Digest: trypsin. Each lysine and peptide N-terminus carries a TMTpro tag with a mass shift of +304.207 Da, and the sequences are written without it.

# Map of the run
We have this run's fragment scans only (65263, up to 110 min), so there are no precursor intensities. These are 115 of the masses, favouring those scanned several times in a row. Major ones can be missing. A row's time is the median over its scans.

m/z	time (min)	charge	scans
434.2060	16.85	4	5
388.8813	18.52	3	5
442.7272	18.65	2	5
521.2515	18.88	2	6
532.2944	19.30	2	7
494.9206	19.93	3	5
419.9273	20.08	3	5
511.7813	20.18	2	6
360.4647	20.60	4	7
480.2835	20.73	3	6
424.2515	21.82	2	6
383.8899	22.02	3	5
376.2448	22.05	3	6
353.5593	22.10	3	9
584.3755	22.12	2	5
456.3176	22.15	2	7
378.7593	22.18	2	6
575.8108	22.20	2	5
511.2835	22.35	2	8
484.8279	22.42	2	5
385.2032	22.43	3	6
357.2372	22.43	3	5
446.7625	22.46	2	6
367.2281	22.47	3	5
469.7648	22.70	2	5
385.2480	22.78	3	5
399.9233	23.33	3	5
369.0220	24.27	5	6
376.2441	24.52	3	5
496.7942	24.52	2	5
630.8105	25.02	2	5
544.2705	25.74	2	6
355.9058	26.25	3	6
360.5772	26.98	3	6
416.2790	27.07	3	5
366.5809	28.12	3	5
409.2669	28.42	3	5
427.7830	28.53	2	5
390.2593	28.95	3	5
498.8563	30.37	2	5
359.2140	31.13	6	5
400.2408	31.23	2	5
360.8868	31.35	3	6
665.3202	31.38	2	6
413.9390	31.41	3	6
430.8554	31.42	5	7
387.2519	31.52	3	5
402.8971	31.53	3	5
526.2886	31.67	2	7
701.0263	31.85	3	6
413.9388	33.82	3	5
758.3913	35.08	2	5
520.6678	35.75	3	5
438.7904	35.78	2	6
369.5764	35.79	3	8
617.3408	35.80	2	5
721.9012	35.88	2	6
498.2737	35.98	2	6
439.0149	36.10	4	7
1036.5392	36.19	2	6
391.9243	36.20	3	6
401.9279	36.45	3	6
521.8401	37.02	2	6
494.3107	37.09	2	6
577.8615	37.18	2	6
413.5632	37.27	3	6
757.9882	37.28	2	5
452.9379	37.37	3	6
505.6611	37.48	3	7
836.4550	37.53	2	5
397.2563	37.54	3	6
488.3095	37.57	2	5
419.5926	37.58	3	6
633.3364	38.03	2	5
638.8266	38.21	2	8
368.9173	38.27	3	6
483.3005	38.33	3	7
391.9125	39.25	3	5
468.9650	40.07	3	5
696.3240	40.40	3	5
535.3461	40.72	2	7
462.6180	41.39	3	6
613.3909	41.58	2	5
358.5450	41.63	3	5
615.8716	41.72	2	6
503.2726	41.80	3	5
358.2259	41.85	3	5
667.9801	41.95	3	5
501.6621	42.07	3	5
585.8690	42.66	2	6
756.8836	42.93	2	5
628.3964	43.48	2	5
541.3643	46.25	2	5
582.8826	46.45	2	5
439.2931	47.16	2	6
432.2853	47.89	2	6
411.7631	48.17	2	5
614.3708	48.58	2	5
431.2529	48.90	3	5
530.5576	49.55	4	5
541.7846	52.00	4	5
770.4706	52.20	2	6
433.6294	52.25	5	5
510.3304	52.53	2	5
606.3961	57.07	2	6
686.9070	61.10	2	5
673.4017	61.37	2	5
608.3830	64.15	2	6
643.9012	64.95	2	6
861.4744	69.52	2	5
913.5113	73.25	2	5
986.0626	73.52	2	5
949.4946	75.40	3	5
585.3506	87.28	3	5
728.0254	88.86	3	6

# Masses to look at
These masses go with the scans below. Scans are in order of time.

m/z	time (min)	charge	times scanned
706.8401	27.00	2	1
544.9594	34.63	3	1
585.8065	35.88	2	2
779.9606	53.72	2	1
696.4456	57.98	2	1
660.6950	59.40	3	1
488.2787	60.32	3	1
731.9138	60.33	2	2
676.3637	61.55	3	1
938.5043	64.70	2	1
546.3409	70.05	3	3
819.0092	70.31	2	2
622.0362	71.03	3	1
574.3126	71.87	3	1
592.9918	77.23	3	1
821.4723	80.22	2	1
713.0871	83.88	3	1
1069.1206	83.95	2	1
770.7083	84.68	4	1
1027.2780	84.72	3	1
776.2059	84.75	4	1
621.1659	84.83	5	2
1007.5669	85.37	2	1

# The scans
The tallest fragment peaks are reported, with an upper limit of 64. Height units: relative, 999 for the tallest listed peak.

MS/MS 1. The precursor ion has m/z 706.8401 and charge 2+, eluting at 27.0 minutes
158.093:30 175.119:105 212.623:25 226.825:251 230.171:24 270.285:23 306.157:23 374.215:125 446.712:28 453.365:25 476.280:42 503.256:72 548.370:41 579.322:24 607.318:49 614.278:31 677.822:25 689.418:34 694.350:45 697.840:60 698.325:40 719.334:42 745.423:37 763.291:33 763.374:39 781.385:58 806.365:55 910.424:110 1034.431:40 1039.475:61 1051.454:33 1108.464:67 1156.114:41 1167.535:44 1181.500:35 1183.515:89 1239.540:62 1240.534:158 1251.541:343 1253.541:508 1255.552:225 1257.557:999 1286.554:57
Assignments:
m/z 175.12: y1 +R
m/z 374.22: y3 +QA
m/z 503.26: y4 +E
m/z 719.33: y6 +SE
m/z 806.37: y7 +S
m/z 1051.45: y9 +NM
m/z 476.28: b2 +GN
m/z 607.32: b3 +M
m/z 694.35: b4 +S
m/z 781.39: b5 +S
m/z 910.42: b6 +E
m/z 1039.48: b7 +E
m/z 1167.54: b8 +Q
m/z 158.09: y1-NH3
m/z 614.28: y5-H2O
m/z 1034.43: y9-NH3
m/z 763.37: b5-H2O
m/z 579.32: a3
m/z 697.84: precursor-H2O++
m/z 698.33: precursor-NH3++
Candidate sequences: {"GNMSSEEQAR": 0.99}

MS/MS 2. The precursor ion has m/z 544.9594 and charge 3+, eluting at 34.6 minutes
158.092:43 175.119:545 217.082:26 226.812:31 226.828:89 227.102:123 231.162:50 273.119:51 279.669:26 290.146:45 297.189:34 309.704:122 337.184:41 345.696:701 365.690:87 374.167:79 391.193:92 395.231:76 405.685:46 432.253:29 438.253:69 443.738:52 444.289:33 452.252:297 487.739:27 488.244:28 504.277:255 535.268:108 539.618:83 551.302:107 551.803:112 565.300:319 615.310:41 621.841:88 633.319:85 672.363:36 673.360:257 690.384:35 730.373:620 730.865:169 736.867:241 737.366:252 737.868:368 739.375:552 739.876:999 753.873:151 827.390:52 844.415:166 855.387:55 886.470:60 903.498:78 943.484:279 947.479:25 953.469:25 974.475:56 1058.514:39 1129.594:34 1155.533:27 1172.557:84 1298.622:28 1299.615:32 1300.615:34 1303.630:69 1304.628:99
Assignments:
m/z 175.12: y1 +R
m/z 290.15: y2 +D
m/z 391.19: y3 +T
m/z 504.28: y4 +I
m/z 633.32: y5 +E
m/z 730.37: y6 +P
m/z 365.69: y6++
m/z 844.42: y7 +N
m/z 943.48: y8 +V
m/z 1058.51: y9 +D
m/z 1172.56: y10 +N
m/z 231.16: b1++ +R
m/z 690.38: b3 +ND
m/z 345.70: b3++
m/z 395.23: b4++ +V
m/z 903.50: b5 +N
m/z 452.25: b5++
m/z 1129.59: b7 +PE
m/z 565.30: b7++
m/z 621.84: b8++ +I
m/z 672.36: b9++ +T
m/z 158.09: y1-NH3
m/z 273.12: y2-NH3
m/z 374.17: y3-NH3
m/z 615.31: y5-H2O
m/z 827.39: y7-NH3
m/z 1155.53: y10-NH3
m/z 279.67: b2-NH3++
m/z 673.36: b3-NH3
m/z 337.18: b3-NH3++
m/z 886.47: b5-NH3
m/z 443.74: b5-NH3++
m/z 217.08: int. TD
m/z 227.10: int. PE
Candidate sequences: {"RNDVNPEITDR": 0.99}

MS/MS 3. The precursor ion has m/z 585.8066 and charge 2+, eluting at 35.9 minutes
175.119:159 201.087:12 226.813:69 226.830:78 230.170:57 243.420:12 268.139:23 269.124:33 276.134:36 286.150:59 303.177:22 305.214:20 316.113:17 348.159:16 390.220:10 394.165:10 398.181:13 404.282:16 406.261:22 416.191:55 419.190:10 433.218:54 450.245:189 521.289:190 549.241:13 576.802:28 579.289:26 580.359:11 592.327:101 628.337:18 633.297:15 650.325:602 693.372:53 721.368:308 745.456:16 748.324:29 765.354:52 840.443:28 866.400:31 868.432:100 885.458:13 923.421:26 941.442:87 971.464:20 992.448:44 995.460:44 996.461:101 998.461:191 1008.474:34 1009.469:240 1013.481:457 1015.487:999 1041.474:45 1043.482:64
Assignments:
m/z 175.12: y1 +R
m/z 303.18: y2 +Q
m/z 450.25: y3 +F
m/z 579.29: y4 +E
m/z 650.33: y5 +A
m/z 765.35: y6 +D
m/z 406.26: b1 +T
m/z 521.29: b2 +D
m/z 592.33: b3 +A
m/z 721.37: b4 +E
m/z 868.43: b5 +F
m/z 286.15: y2-NH3
m/z 433.22: y3-NH3
m/z 633.30: y5-NH3
m/z 748.32: y6-NH3
m/z 693.37: a4
m/z 840.44: a5
m/z 576.80: precursor-H2O++
m/z 316.11: int. DAE
m/z 305.21: cleaved tag
Candidate sequences: {"TDAEFQR": 0.99}

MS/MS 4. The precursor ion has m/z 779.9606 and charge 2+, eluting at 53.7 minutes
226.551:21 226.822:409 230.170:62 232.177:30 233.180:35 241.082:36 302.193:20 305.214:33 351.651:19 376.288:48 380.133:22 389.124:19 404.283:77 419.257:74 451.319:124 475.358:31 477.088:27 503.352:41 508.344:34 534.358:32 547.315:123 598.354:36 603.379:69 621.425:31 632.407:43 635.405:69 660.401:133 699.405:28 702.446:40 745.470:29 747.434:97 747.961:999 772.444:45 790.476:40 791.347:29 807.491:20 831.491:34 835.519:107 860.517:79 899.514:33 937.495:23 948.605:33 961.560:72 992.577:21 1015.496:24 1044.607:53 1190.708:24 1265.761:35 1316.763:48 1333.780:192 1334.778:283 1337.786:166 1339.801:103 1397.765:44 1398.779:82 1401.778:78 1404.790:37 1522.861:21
Assignments:
m/z 451.32: y1 +K
m/z 598.35: y2 +M(+15.99)
m/z 699.41: y3 +T
m/z 899.51: y5 +SL
m/z 419.26: b1 +N
m/z 547.32: b2 +Q
m/z 660.40: b3 +I
m/z 747.43: b4 +S
m/z 860.52: b5 +L
m/z 961.56: b6 +T
m/z 534.36: y2-CH4SO
m/z 635.41: y3-CH4SO
m/z 835.52: y5-CH4SO
m/z 948.61: y6-CH4SO
m/z 1044.61: b7-CH4SO
m/z 632.41: a3
m/z 747.96: precursor-CH4SO++
m/z 305.21: cleaved tag
Candidate sequences: {"NQISLTM(+15.99)K": 0.99}

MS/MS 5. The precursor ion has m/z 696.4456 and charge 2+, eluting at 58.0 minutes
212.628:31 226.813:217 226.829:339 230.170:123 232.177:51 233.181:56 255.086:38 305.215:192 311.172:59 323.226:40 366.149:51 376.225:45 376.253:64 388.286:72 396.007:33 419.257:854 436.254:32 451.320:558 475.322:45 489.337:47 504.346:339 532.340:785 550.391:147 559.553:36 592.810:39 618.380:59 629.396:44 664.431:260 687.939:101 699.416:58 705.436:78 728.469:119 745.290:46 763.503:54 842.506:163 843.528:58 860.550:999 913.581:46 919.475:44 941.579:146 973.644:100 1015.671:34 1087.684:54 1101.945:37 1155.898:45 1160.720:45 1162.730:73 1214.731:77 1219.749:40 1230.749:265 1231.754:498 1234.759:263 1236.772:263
Assignments:
m/z 451.32: y1 +K
m/z 550.39: y2 +V
m/z 664.43: y3 +N
m/z 763.50: y4 +V
m/z 860.55: y5 +P
m/z 973.64: y6 +I
m/z 419.26: b1 +N
m/z 532.34: b2 +I
m/z 629.40: b3 +P
m/z 728.47: b4 +V
m/z 842.51: b5 +N
m/z 941.58: b6 +V
m/z 843.53: y5-NH3
m/z 504.35: a2
m/z 913.58: a6
m/z 687.94: precursor-NH3++
m/z 311.17: int. PVN
m/z 305.22: cleaved tag
Candidate sequences: {"NIPVNVK": 0.99}

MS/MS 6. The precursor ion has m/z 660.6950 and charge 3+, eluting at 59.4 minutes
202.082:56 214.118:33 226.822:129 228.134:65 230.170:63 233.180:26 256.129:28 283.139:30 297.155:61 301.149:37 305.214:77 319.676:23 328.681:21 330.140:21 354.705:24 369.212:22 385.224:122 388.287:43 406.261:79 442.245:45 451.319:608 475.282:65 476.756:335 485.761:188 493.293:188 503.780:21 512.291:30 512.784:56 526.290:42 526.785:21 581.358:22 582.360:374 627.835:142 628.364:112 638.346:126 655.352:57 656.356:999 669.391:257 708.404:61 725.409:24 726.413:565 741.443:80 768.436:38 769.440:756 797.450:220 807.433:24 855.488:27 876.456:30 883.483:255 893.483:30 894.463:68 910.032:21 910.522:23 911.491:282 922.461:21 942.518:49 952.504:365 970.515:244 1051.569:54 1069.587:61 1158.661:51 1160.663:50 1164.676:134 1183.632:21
Assignments:
m/z 451.32: y1 +K
m/z 582.36: y2 +M
m/z 669.39: y3 +S
m/z 726.41: y4 +G
m/z 797.45: y5 +A
m/z 911.49: y6 +N
m/z 442.25: y10+++
m/z 406.26: b1 +T
m/z 493.29: b2 +S
m/z 656.36: b3 +Y
m/z 769.44: b4 +I
m/z 883.48: b5 +N
m/z 970.52: b6 +S
m/z 1069.59: b7 +V
m/z 1183.63: b8 +N
m/z 708.40: y4-H2O
m/z 354.71: y4-H2O++
m/z 893.48: y6-H2O
m/z 894.46: y6-NH3
m/z 475.28: b2-H2O
m/z 638.35: b3-H2O
m/z 952.50: b6-H2O
m/z 1051.57: b7-H2O
m/z 628.36: a3
m/z 741.44: a4
m/z 855.49: a5
m/z 942.52: a6
m/z 202.08: int. NS
m/z 214.12: int. VN
m/z 228.13: int. IN
m/z 283.14: int. NSV-H2O
m/z 301.15: int. NSV
m/z 330.14: int. NAGS
m/z 305.21: cleaved tag
Candidate sequences: {"TSYINSVNAGSMK": 0.99}

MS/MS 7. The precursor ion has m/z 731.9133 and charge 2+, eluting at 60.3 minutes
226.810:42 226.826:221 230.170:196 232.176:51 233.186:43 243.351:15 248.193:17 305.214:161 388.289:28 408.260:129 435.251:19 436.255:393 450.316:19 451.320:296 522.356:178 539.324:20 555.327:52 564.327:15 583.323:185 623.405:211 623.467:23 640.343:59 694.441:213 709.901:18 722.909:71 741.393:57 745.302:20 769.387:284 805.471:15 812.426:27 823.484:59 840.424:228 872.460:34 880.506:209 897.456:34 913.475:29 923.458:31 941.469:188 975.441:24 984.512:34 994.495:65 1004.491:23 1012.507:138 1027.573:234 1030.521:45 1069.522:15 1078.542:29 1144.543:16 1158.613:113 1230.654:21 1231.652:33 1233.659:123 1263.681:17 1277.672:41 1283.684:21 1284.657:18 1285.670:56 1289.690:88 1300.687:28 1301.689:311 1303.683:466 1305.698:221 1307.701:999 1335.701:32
Assignments:
m/z 451.32: y1 +K
m/z 522.36: y2 +A
m/z 623.41: y3 +T
m/z 694.44: y4 +A
m/z 823.48: y5 +E
m/z 880.51: y6 +G
m/z 1027.57: y7 +F
m/z 436.26: b1 +M
m/z 583.32: b2 +F
m/z 640.34: b3 +G
m/z 769.39: b4 +E
m/z 840.42: b5 +A
m/z 941.47: b6 +T
m/z 1012.51: b7 +A
m/z 805.47: y5-H2O
m/z 923.46: b6-H2O
m/z 994.50: b7-H2O
m/z 408.26: a1
m/z 555.33: a2
m/z 741.39: a4
m/z 812.43: a5
m/z 913.48: a6
m/z 984.51: a7
m/z 722.91: precursor-H2O++
m/z 305.21: cleaved tag
Candidate sequences: {"MFGEATAK": 0.99}

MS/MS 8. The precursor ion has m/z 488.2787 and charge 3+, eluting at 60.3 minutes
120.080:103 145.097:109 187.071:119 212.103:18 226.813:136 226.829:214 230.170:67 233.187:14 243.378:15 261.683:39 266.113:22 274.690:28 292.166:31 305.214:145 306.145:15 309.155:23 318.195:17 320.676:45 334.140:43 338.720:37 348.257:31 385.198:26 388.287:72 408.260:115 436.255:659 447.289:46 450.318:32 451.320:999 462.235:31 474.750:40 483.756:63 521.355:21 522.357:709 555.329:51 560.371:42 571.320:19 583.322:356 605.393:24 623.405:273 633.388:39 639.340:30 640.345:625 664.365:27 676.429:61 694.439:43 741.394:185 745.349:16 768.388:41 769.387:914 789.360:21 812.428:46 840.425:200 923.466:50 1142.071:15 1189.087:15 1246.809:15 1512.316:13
Same neutral mass as scan 7, in a different charge state and at about the same time. Shared peaks include scan 7's b2, b3, b4, b5, y1, y2, y3 and y4.
Assignments:
m/z 451.32: y1 +K
m/z 522.36: y2 +A
m/z 261.68: y2++
m/z 623.41: y3 +T
m/z 694.44: y4 +A
m/z 436.26: b1 +M
m/z 583.32: b2 +F
m/z 640.35: b3 +G
m/z 769.39: b4 +E
m/z 840.43: b5 +A
m/z 605.39: y3-H2O
m/z 676.43: y4-H2O
m/z 338.72: y4-H2O++
m/z 923.47: b6-H2O
m/z 408.26: a1
m/z 555.33: a2
m/z 741.39: a4
m/z 812.43: a5
m/z 187.07: int. GE
m/z 334.14: int. FGE
m/z 120.08: Imm-F
m/z 305.21: cleaved tag
Candidate sequences: {"MFGEATAK": 0.99}

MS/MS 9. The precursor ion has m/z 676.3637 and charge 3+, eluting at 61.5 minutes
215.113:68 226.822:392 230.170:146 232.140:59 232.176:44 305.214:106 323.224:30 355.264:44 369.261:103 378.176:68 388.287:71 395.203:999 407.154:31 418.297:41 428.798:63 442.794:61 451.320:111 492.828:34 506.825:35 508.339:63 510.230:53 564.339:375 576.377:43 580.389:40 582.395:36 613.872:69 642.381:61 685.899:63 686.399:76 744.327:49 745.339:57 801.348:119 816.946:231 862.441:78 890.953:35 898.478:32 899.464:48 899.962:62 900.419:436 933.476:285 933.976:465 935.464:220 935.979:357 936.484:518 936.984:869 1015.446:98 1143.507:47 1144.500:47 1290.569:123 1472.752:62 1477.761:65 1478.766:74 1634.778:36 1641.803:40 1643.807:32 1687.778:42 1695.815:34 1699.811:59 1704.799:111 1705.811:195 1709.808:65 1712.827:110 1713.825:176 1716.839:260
Assignments:
m/z 232.14: y2 +GR
m/z 395.20: y3 +Y
m/z 510.23: y4 +D
m/z 744.33: y6 +SF
m/z 801.35: y7 +G
m/z 900.42: y8 +V
m/z 1015.45: y9 +D
m/z 1143.51: y10 +Q
m/z 1290.57: y11 +F
m/z 369.26: b1++ +K
m/z 442.79: b2++ +F
m/z 506.83: b3++ +Q
m/z 564.34: b4++ +D
m/z 613.87: b5++ +V
m/z 642.38: b6++ +G
m/z 685.90: b7++ +S
m/z 816.95: b9++ +FD
m/z 898.48: b10++ +Y
m/z 215.11: y2-NH3
m/z 378.18: y3-NH3
m/z 407.15: int. GSFD
m/z 305.21: cleaved tag
m/z 686.40: b7++ isotope
Candidate sequences: {"KFQDVGSFDYGR": 0.99}

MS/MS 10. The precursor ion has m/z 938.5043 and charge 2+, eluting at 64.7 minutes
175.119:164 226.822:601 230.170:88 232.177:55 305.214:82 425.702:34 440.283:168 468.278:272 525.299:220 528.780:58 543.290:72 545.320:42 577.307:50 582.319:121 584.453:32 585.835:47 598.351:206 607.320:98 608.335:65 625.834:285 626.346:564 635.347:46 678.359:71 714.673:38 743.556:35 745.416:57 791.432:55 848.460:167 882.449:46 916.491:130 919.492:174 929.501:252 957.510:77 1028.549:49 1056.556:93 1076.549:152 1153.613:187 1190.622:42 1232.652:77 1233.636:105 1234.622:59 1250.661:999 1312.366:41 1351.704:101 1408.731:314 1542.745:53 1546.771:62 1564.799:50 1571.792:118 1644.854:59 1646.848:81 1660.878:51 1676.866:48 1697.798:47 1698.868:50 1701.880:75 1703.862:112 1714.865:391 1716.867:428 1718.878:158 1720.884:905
Assignments:
m/z 175.12: y1 +R
m/z 607.32: y5
m/z 678.36: y6 +A
m/z 791.43: y7 +L
m/z 848.46: y8 +G
m/z 919.49: y9 +A
m/z 1056.56: y10 +H
m/z 528.78: y10++
m/z 1153.61: y11 +P
m/z 577.31: y11++
m/z 1250.66: y12 +P
m/z 625.83: y12++
m/z 1351.70: y13 +T
m/z 1408.73: y14 +G
m/z 468.28: b1 +Y
m/z 525.30: b2 +G
m/z 626.35: b3 +T
m/z 957.51: b6 +PPH
m/z 1028.55: b7 +A
m/z 543.29: b8++ +G
m/z 635.35: b10++ +LA
m/z 1701.88: b14
m/z 1232.65: y12-H2O
m/z 1233.64: y12-NH3
m/z 608.34: b3-H2O
m/z 440.28: a1
m/z 598.35: a3
m/z 929.50: precursor-H2O++
m/z 305.21: cleaved tag
Candidate sequences: {"YGTPPHAGLAFGLDR": 0.99}

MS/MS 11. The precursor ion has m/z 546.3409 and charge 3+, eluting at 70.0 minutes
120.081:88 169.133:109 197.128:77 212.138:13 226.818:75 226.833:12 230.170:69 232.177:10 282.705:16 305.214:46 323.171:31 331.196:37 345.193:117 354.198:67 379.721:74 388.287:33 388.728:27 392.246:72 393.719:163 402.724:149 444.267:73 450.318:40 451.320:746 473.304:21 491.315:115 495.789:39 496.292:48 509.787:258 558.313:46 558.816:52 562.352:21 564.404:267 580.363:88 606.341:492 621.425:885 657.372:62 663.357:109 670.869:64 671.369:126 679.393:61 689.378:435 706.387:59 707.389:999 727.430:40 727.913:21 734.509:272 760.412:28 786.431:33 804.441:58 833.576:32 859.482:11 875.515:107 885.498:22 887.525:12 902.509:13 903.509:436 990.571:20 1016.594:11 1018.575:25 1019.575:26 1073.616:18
Assignments:
m/z 451.32: y1 +K
m/z 564.40: y2 +L
m/z 282.71: y2++
m/z 621.43: y3 +G
m/z 734.51: y4 +I
m/z 833.58: y5 +V
m/z 392.25: b1 +S
m/z 491.32: b2 +V
m/z 606.34: b3 +D
m/z 707.39: b4 +T
m/z 804.44: b5 +P
m/z 903.51: b6 +V
m/z 1016.59: b7 +I
m/z 1073.62: b8 +G
m/z 473.30: b2-H2O
m/z 689.38: b4-H2O
m/z 786.43: b5-H2O
m/z 885.50: b6-H2O
m/z 679.39: a4
m/z 875.52: a6
m/z 169.13: int. PV-CO
m/z 197.13: int. PV
m/z 305.21: cleaved tag
Candidate sequences: {"SVDTPVIGLK": 0.99}

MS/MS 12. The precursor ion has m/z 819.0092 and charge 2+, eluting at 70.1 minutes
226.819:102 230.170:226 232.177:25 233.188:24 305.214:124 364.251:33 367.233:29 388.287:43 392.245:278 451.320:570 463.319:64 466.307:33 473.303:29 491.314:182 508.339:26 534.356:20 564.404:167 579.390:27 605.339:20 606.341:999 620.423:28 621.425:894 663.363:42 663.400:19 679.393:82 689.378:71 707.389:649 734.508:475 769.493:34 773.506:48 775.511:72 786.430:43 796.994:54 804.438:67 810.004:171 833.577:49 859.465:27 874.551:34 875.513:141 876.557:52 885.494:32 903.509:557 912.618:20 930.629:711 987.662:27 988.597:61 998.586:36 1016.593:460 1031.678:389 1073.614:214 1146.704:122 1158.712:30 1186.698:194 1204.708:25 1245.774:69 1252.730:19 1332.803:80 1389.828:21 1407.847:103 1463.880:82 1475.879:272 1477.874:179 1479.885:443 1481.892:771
Same neutral mass as scan 11, at another charge and at about the same time. Recurring here: that scan's b6, b7, b8, y1, y2, y3, y4 and y5.
Assignments:
m/z 451.32: y1 +K
m/z 564.40: y2 +L
m/z 621.43: y3 +G
m/z 734.51: y4 +I
m/z 833.58: y5 +V
m/z 930.63: y6 +P
m/z 1031.68: y7 +T
m/z 1146.70: y8 +D
m/z 1245.77: y9 +V
m/z 392.25: b1 +S
m/z 491.31: b2 +V
m/z 606.34: b3 +D
m/z 707.39: b4 +T
m/z 804.44: b5 +P
m/z 903.51: b6 +V
m/z 1016.59: b7 +I
m/z 1073.61: b8 +G
m/z 1186.70: b9 +L
m/z 473.30: b2-H2O
m/z 689.38: b4-H2O
m/z 786.43: b5-H2O
m/z 885.49: b6-H2O
m/z 998.59: b7-H2O
m/z 364.25: a1
m/z 463.32: a2
m/z 679.39: a4
m/z 875.51: a6
m/z 988.60: a7
m/z 810.00: precursor-H2O++
m/z 367.23: int. PVIG
m/z 305.21: cleaved tag
Candidate sequences: {"SVDTPVIGLK": 0.99}

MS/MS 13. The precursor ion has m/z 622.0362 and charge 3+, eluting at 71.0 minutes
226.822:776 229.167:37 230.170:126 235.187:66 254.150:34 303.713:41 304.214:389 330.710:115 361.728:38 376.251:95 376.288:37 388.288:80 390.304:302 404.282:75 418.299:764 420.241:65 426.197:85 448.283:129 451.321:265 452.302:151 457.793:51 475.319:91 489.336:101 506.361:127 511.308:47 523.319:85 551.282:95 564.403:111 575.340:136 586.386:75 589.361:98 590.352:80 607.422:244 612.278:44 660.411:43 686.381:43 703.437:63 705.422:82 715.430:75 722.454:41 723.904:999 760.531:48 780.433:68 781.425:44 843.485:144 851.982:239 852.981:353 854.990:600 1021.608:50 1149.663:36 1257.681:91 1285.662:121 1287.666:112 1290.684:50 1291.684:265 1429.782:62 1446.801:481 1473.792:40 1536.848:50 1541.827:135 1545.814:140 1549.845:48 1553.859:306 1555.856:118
Assignments:
m/z 607.42: y2 +KR
m/z 304.21: y2++
m/z 722.45: y3 +D
m/z 361.73: y3++
m/z 1021.61: y5 +WL
m/z 511.31: y5++
m/z 1149.66: y6 +Q
m/z 575.34: y6++
m/z 1446.80: y9 +PAE
m/z 723.90: y9++
m/z 418.30: b1 +I
m/z 586.39: b3 +PA
m/z 715.43: b4 +E
m/z 843.49: b5 +Q
m/z 1257.68: b8 +WLD
m/z 705.42: y3-NH3
m/z 1429.78: y9-NH3
m/z 390.30: a1
m/z 426.20: int. PAEQ
m/z 612.28: int. PAEQW
Candidate sequences: {"IPAEQWLDKR": 0.99}

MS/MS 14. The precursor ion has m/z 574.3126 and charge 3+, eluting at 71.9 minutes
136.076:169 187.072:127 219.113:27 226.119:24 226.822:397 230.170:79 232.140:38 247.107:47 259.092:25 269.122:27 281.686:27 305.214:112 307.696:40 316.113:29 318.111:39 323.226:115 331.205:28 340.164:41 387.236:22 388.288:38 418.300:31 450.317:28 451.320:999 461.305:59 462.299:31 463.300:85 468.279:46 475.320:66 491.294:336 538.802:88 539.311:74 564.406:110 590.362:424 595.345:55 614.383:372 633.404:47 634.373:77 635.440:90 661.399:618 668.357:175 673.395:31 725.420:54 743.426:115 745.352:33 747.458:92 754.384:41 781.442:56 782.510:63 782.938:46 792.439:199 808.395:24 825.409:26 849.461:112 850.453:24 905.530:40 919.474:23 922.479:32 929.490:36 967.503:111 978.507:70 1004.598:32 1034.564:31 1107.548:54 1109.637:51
Assignments:
m/z 451.32: y1 +K
m/z 614.38: y2 +Y
m/z 307.70: y2++
m/z 743.43: y3 +E
m/z 929.49: y5 +GE
m/z 491.29: b1 +W
m/z 590.36: b2 +V
m/z 661.40: b3 +A
m/z 792.44: b4 +M
m/z 849.46: b5 +G
m/z 978.51: b6 +E
m/z 1107.55: b7 +E
m/z 725.42: y3-H2O
m/z 463.30: a1
m/z 633.40: a3
m/z 187.07: int. GE
m/z 259.09: int. EE
m/z 316.11: int. GEE
m/z 318.11: int. MGE
m/z 136.08: Imm-Y
m/z 305.21: cleaved tag
Candidate sequences: {"WVAMGEEYK": 0.99}

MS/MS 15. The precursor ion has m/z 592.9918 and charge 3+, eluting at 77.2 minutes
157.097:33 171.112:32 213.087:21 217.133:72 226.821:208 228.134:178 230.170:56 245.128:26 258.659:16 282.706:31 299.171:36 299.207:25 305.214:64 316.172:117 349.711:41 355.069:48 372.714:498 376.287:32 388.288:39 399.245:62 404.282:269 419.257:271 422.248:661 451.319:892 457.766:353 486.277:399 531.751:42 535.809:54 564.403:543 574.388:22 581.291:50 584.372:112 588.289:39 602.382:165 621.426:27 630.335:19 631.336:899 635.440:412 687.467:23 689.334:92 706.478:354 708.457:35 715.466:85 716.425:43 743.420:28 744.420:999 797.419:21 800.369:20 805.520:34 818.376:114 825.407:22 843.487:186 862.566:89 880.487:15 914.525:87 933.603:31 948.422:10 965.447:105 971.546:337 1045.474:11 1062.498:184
Assignments:
m/z 588.29: y4
m/z 689.33: y5 +T
m/z 818.38: y6 +E
m/z 965.45: y7 +F
m/z 1062.50: y8 +P
m/z 531.75: y8++
m/z 404.28: b1 +V
m/z 602.38: b3 +PT
m/z 715.47: b4 +L
m/z 800.37: y6-H2O
m/z 948.42: y7-NH3
m/z 1045.47: y8-NH3
m/z 584.37: b3-H2O
m/z 376.29: a1
m/z 574.39: a3
m/z 687.47: a4
m/z 305.21: cleaved tag
Candidate sequences: {"VPTLPFETFHER": 0.90}
Another precursor seems to contribute: NPDIVAGVAALK [z=3] - y1 451.32, y2 564.40, b3 631.34, y3 635.44, y4 706.48, b4 744.42, b5 843.49, y6 862.57, b6 914.53, y7 933.60, b7 971.55

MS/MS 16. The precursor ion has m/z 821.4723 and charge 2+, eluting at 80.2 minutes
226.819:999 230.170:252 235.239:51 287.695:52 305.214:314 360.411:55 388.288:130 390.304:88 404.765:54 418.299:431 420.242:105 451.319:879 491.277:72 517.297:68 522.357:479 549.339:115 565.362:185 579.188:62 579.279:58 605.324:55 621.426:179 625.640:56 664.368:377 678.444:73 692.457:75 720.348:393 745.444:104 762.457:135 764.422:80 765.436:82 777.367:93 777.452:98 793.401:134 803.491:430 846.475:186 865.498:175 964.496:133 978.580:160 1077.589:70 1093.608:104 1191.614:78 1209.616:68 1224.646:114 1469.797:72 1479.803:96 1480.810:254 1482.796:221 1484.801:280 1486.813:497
Assignments: -
Candidate sequences: unknown

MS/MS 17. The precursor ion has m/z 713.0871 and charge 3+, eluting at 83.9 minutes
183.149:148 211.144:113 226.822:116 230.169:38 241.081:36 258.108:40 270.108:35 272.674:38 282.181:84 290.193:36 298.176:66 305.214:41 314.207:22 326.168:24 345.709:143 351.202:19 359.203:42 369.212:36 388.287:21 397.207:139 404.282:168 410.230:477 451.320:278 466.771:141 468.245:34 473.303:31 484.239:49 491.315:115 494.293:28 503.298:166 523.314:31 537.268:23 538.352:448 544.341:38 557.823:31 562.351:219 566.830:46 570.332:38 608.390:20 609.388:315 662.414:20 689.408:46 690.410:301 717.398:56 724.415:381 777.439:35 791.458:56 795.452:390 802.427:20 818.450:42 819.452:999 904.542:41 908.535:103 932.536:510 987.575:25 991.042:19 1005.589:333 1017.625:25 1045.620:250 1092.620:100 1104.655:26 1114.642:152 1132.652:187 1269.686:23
Assignments:
m/z 451.32: y1 +K
m/z 538.35: y2 +S
m/z 609.39: y3 +A
m/z 724.42: y4 +D
m/z 795.45: y5 +A
m/z 908.54: y6 +L
m/z 1005.59: y7 +P
m/z 503.30: y7++
m/z 1092.62: y8 +S
m/z 404.28: b1 +V
m/z 491.32: b2 +S
m/z 562.35: b3 +A
m/z 690.41: b4 +Q
m/z 819.45: b5 +E
m/z 932.54: b6 +L
m/z 1045.62: b7 +L
m/z 1132.65: b8 +S
m/z 777.44: y5-H2O
m/z 987.58: y7-H2O
m/z 494.29: y7-H2O++
m/z 473.30: b2-H2O
m/z 544.34: b3-H2O
m/z 802.43: b5-NH3
m/z 1114.64: b8-H2O
m/z 662.41: a4
m/z 791.46: a5
m/z 904.54: a6
m/z 1017.63: a7
m/z 1104.66: a8
m/z 183.15: int. PL-CO
m/z 211.14: int. PL
m/z 258.11: int. QE
m/z 282.18: int. PLA
m/z 298.18: int. LSP
m/z 314.21: int. LLS
m/z 369.21: int. SPLA
m/z 397.21: int. PLAD
m/z 468.25: int. PLADA
m/z 305.21: cleaved tag
Candidate sequences: {"VSAQELLSPLADASK": 0.90}

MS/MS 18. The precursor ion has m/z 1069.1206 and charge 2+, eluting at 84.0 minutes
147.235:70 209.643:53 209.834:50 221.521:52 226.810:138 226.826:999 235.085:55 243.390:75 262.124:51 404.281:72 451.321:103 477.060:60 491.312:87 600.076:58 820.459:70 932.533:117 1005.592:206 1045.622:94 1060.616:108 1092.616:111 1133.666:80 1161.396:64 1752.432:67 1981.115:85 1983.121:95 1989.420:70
Same neutral mass as scan 17, in a different charge state and at about the same time. The peaks in common include that scan's b1, b2, b6, b7, y1, y7 and y8.
Assignments:
m/z 451.32: y1 +K
m/z 1005.59: y7
m/z 1092.62: y8 +S
m/z 404.28: b1 +V
m/z 491.31: b2 +S
m/z 932.53: b6
m/z 1045.62: b7 +L
m/z 1060.62: precursor-NH3++
Candidate sequences: {"VSAQELLSPLADASK": 0.90}

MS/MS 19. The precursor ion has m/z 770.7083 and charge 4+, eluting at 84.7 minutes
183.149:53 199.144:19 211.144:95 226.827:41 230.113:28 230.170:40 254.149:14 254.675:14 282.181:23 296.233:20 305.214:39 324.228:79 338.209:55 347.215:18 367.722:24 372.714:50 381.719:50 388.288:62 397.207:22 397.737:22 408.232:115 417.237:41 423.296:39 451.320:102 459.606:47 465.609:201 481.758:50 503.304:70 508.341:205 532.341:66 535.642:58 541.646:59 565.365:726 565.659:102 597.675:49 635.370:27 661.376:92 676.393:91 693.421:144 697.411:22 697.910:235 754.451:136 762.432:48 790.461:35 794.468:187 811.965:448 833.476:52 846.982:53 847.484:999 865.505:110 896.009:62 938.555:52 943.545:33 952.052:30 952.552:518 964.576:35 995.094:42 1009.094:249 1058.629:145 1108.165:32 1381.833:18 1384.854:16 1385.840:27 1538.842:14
Assignments:
m/z 451.32: y1 +K
m/z 508.34: y2 +G
m/z 254.68: y2++
m/z 565.37: y3 +G
m/z 693.42: y4 +Q
m/z 347.22: y4++
m/z 794.47: y5 +T
m/z 397.74: y5++
m/z 865.51: y6 +A
m/z 964.58: y7 +V
m/z 532.34: b3 +GAV
m/z 762.43: b5 +ET
m/z 833.48: b6 +A
m/z 697.91: b8++ +EK
m/z 754.45: b9++ +L
m/z 811.97: b10++ +D
m/z 847.48: b11++ +A
m/z 896.01: b12++ +P
m/z 952.55: b13++ +L
m/z 1009.09: b14++ +I
m/z 1058.63: b15++ +V
m/z 1108.17: b16++ +V
m/z 676.39: y4-NH3
m/z 943.55: b13-H2O++
m/z 183.15: int. PL-CO
m/z 199.14: int. VV
m/z 211.14: int. PL
m/z 230.11: int. TQ
m/z 282.18: int. APL
m/z 324.23: int. PLI
m/z 397.21: int. LDAP
m/z 423.30: int. PLIV
m/z 790.46: int. EKLD
m/z 305.21: cleaved tag
Candidate sequences: {"GAVETAEKLDAPLIVVATQGGK": 0.99}

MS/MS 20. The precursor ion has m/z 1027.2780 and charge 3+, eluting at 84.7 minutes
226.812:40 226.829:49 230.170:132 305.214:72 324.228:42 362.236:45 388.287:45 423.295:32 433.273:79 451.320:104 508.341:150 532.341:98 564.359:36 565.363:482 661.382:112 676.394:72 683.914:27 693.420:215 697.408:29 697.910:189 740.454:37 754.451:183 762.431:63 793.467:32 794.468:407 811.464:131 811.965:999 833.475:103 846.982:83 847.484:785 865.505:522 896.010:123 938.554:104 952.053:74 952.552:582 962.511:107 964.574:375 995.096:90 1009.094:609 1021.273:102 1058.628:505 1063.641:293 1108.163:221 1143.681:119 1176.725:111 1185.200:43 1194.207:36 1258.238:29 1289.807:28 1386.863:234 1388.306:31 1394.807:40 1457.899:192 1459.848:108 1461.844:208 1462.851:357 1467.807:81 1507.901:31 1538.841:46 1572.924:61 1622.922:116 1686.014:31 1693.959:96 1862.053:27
Same neutral mass as scan 19, at another charge and at about the same time. Shared peaks include that scan's b16++, y1, y2, y3, y4, y5, y6 and y7.
Assignments:
m/z 451.32: y1 +K
m/z 508.34: y2 +G
m/z 565.36: y3 +G
m/z 693.42: y4 +Q
m/z 794.47: y5 +T
m/z 865.51: y6 +A
m/z 964.57: y7 +V
m/z 1063.64: y8 +V
m/z 1176.73: y9 +I
m/z 1289.81: y10 +L
m/z 1386.86: y11 +P
m/z 1457.90: y12 +A
m/z 1572.92: y13 +D
m/z 1686.01: y14 +L
m/z 362.24: b1 +G
m/z 433.27: b2 +A
m/z 532.34: b3 +V
m/z 661.38: b4 +E
m/z 762.43: b5 +T
m/z 833.48: b6 +A
m/z 962.51: b7 +E
m/z 1394.81: b8 +K
m/z 697.91: b8++
m/z 1507.90: b9 +L
m/z 754.45: b9++
m/z 1622.92: b10 +D
m/z 811.97: b10++
m/z 1693.96: b11 +A
m/z 847.48: b11++
m/z 896.01: b12++ +P
m/z 952.55: b13++ +L
m/z 1009.09: b14++ +I
m/z 1058.63: b15++ +V
m/z 1108.16: b16++ +V
m/z 1143.68: b17++ +A
m/z 1194.21: b18++ +T
m/z 1258.24: b19++ +Q
m/z 676.39: y4-NH3
m/z 1185.20: b18-H2O++
m/z 1021.27: precursor-H2O+++
m/z 324.23: int. PLI
m/z 423.30: int. PLIV
m/z 305.21: cleaved tag
Candidate sequences: {"GAVETAEKLDAPLIVVATQGGK": 0.99}

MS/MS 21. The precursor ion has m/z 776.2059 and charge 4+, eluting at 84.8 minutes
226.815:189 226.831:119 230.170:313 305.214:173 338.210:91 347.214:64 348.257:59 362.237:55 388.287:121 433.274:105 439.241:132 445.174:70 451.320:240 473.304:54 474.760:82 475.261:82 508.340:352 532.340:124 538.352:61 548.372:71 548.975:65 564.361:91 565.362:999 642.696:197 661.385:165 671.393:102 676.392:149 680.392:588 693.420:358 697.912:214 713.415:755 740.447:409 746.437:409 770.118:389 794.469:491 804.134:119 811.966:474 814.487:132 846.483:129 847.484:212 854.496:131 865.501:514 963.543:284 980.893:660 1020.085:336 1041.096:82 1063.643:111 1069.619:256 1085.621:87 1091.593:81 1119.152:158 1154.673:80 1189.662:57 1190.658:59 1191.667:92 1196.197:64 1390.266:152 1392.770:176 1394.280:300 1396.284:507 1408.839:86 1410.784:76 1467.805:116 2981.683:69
Assignments: -
Candidate sequences: unassigned

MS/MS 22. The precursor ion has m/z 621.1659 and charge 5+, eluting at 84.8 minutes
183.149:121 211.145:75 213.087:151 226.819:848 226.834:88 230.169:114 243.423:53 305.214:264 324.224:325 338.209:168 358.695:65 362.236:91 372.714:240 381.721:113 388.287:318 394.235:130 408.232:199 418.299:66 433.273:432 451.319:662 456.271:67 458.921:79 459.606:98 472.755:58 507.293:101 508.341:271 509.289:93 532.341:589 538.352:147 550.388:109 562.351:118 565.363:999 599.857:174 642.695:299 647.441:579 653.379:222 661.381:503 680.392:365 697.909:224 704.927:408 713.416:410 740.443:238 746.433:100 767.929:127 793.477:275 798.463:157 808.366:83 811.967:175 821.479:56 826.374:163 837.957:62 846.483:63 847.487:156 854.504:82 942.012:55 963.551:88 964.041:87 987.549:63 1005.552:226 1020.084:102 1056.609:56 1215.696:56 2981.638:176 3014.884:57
Assignments: -
Candidate sequences: unassigned

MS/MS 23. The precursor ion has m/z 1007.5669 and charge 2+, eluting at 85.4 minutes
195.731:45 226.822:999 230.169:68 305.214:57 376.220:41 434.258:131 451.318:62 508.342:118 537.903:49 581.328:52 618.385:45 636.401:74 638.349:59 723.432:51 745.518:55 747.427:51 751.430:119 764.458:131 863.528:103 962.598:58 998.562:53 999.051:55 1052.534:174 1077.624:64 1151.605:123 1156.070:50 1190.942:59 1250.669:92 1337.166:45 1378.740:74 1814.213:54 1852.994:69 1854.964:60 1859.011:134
Assignments:
m/z 451.32: y1 +K
m/z 508.34: y2 +G
m/z 636.40: y3 +Q
m/z 764.46: y4 +Q
m/z 863.53: y5 +V
m/z 962.60: y6 +V
m/z 1077.62: y7 +D
m/z 434.26: b1 +E
m/z 581.33: b2 +F
m/z 638.35: b3 +G
m/z 751.43: b4 +L
m/z 1052.53: b6 +WD
m/z 1151.61: b7 +V
m/z 1250.67: b8 +V
m/z 1378.74: b9 +Q
m/z 747.43: y4-NH3
m/z 998.56: precursor-H2O++
m/z 999.05: precursor-NH3++
m/z 305.21: cleaved tag
Candidate sequences: {"EFGLWDVVQQGK": 0.99}

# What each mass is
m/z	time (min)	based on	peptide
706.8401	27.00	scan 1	GNMSSEEQAR
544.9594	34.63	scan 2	RNDVNPEITDR
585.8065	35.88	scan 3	TDAEFQR
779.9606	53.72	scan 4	NQISLTM(+15.99)K
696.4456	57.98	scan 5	NIPVNVK
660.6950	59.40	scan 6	TSYINSVNAGSMK
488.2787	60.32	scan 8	MFGEATAK
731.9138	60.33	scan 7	MFGEATAK
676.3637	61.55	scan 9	KFQDVGSFDYGR
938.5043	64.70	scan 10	YGTPPHAGLAFGLDR
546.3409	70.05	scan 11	SVDTPVIGLK
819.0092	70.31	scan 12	SVDTPVIGLK
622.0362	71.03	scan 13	IPAEQWLDKR
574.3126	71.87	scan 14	WVAMGEEYK
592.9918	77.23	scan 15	VPTLPFETFHER
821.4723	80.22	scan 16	unlabelled
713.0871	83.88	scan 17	VSAQELLSPLADASK
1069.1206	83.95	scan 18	VSAQELLSPLADASK
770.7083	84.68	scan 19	GAVETAEKLDAPLIVVATQGGK
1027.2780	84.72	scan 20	GAVETAEKLDAPLIVVATQGGK
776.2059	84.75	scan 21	unlabelled
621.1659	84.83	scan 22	unlabelled
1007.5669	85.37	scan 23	EFGLWDVVQQGK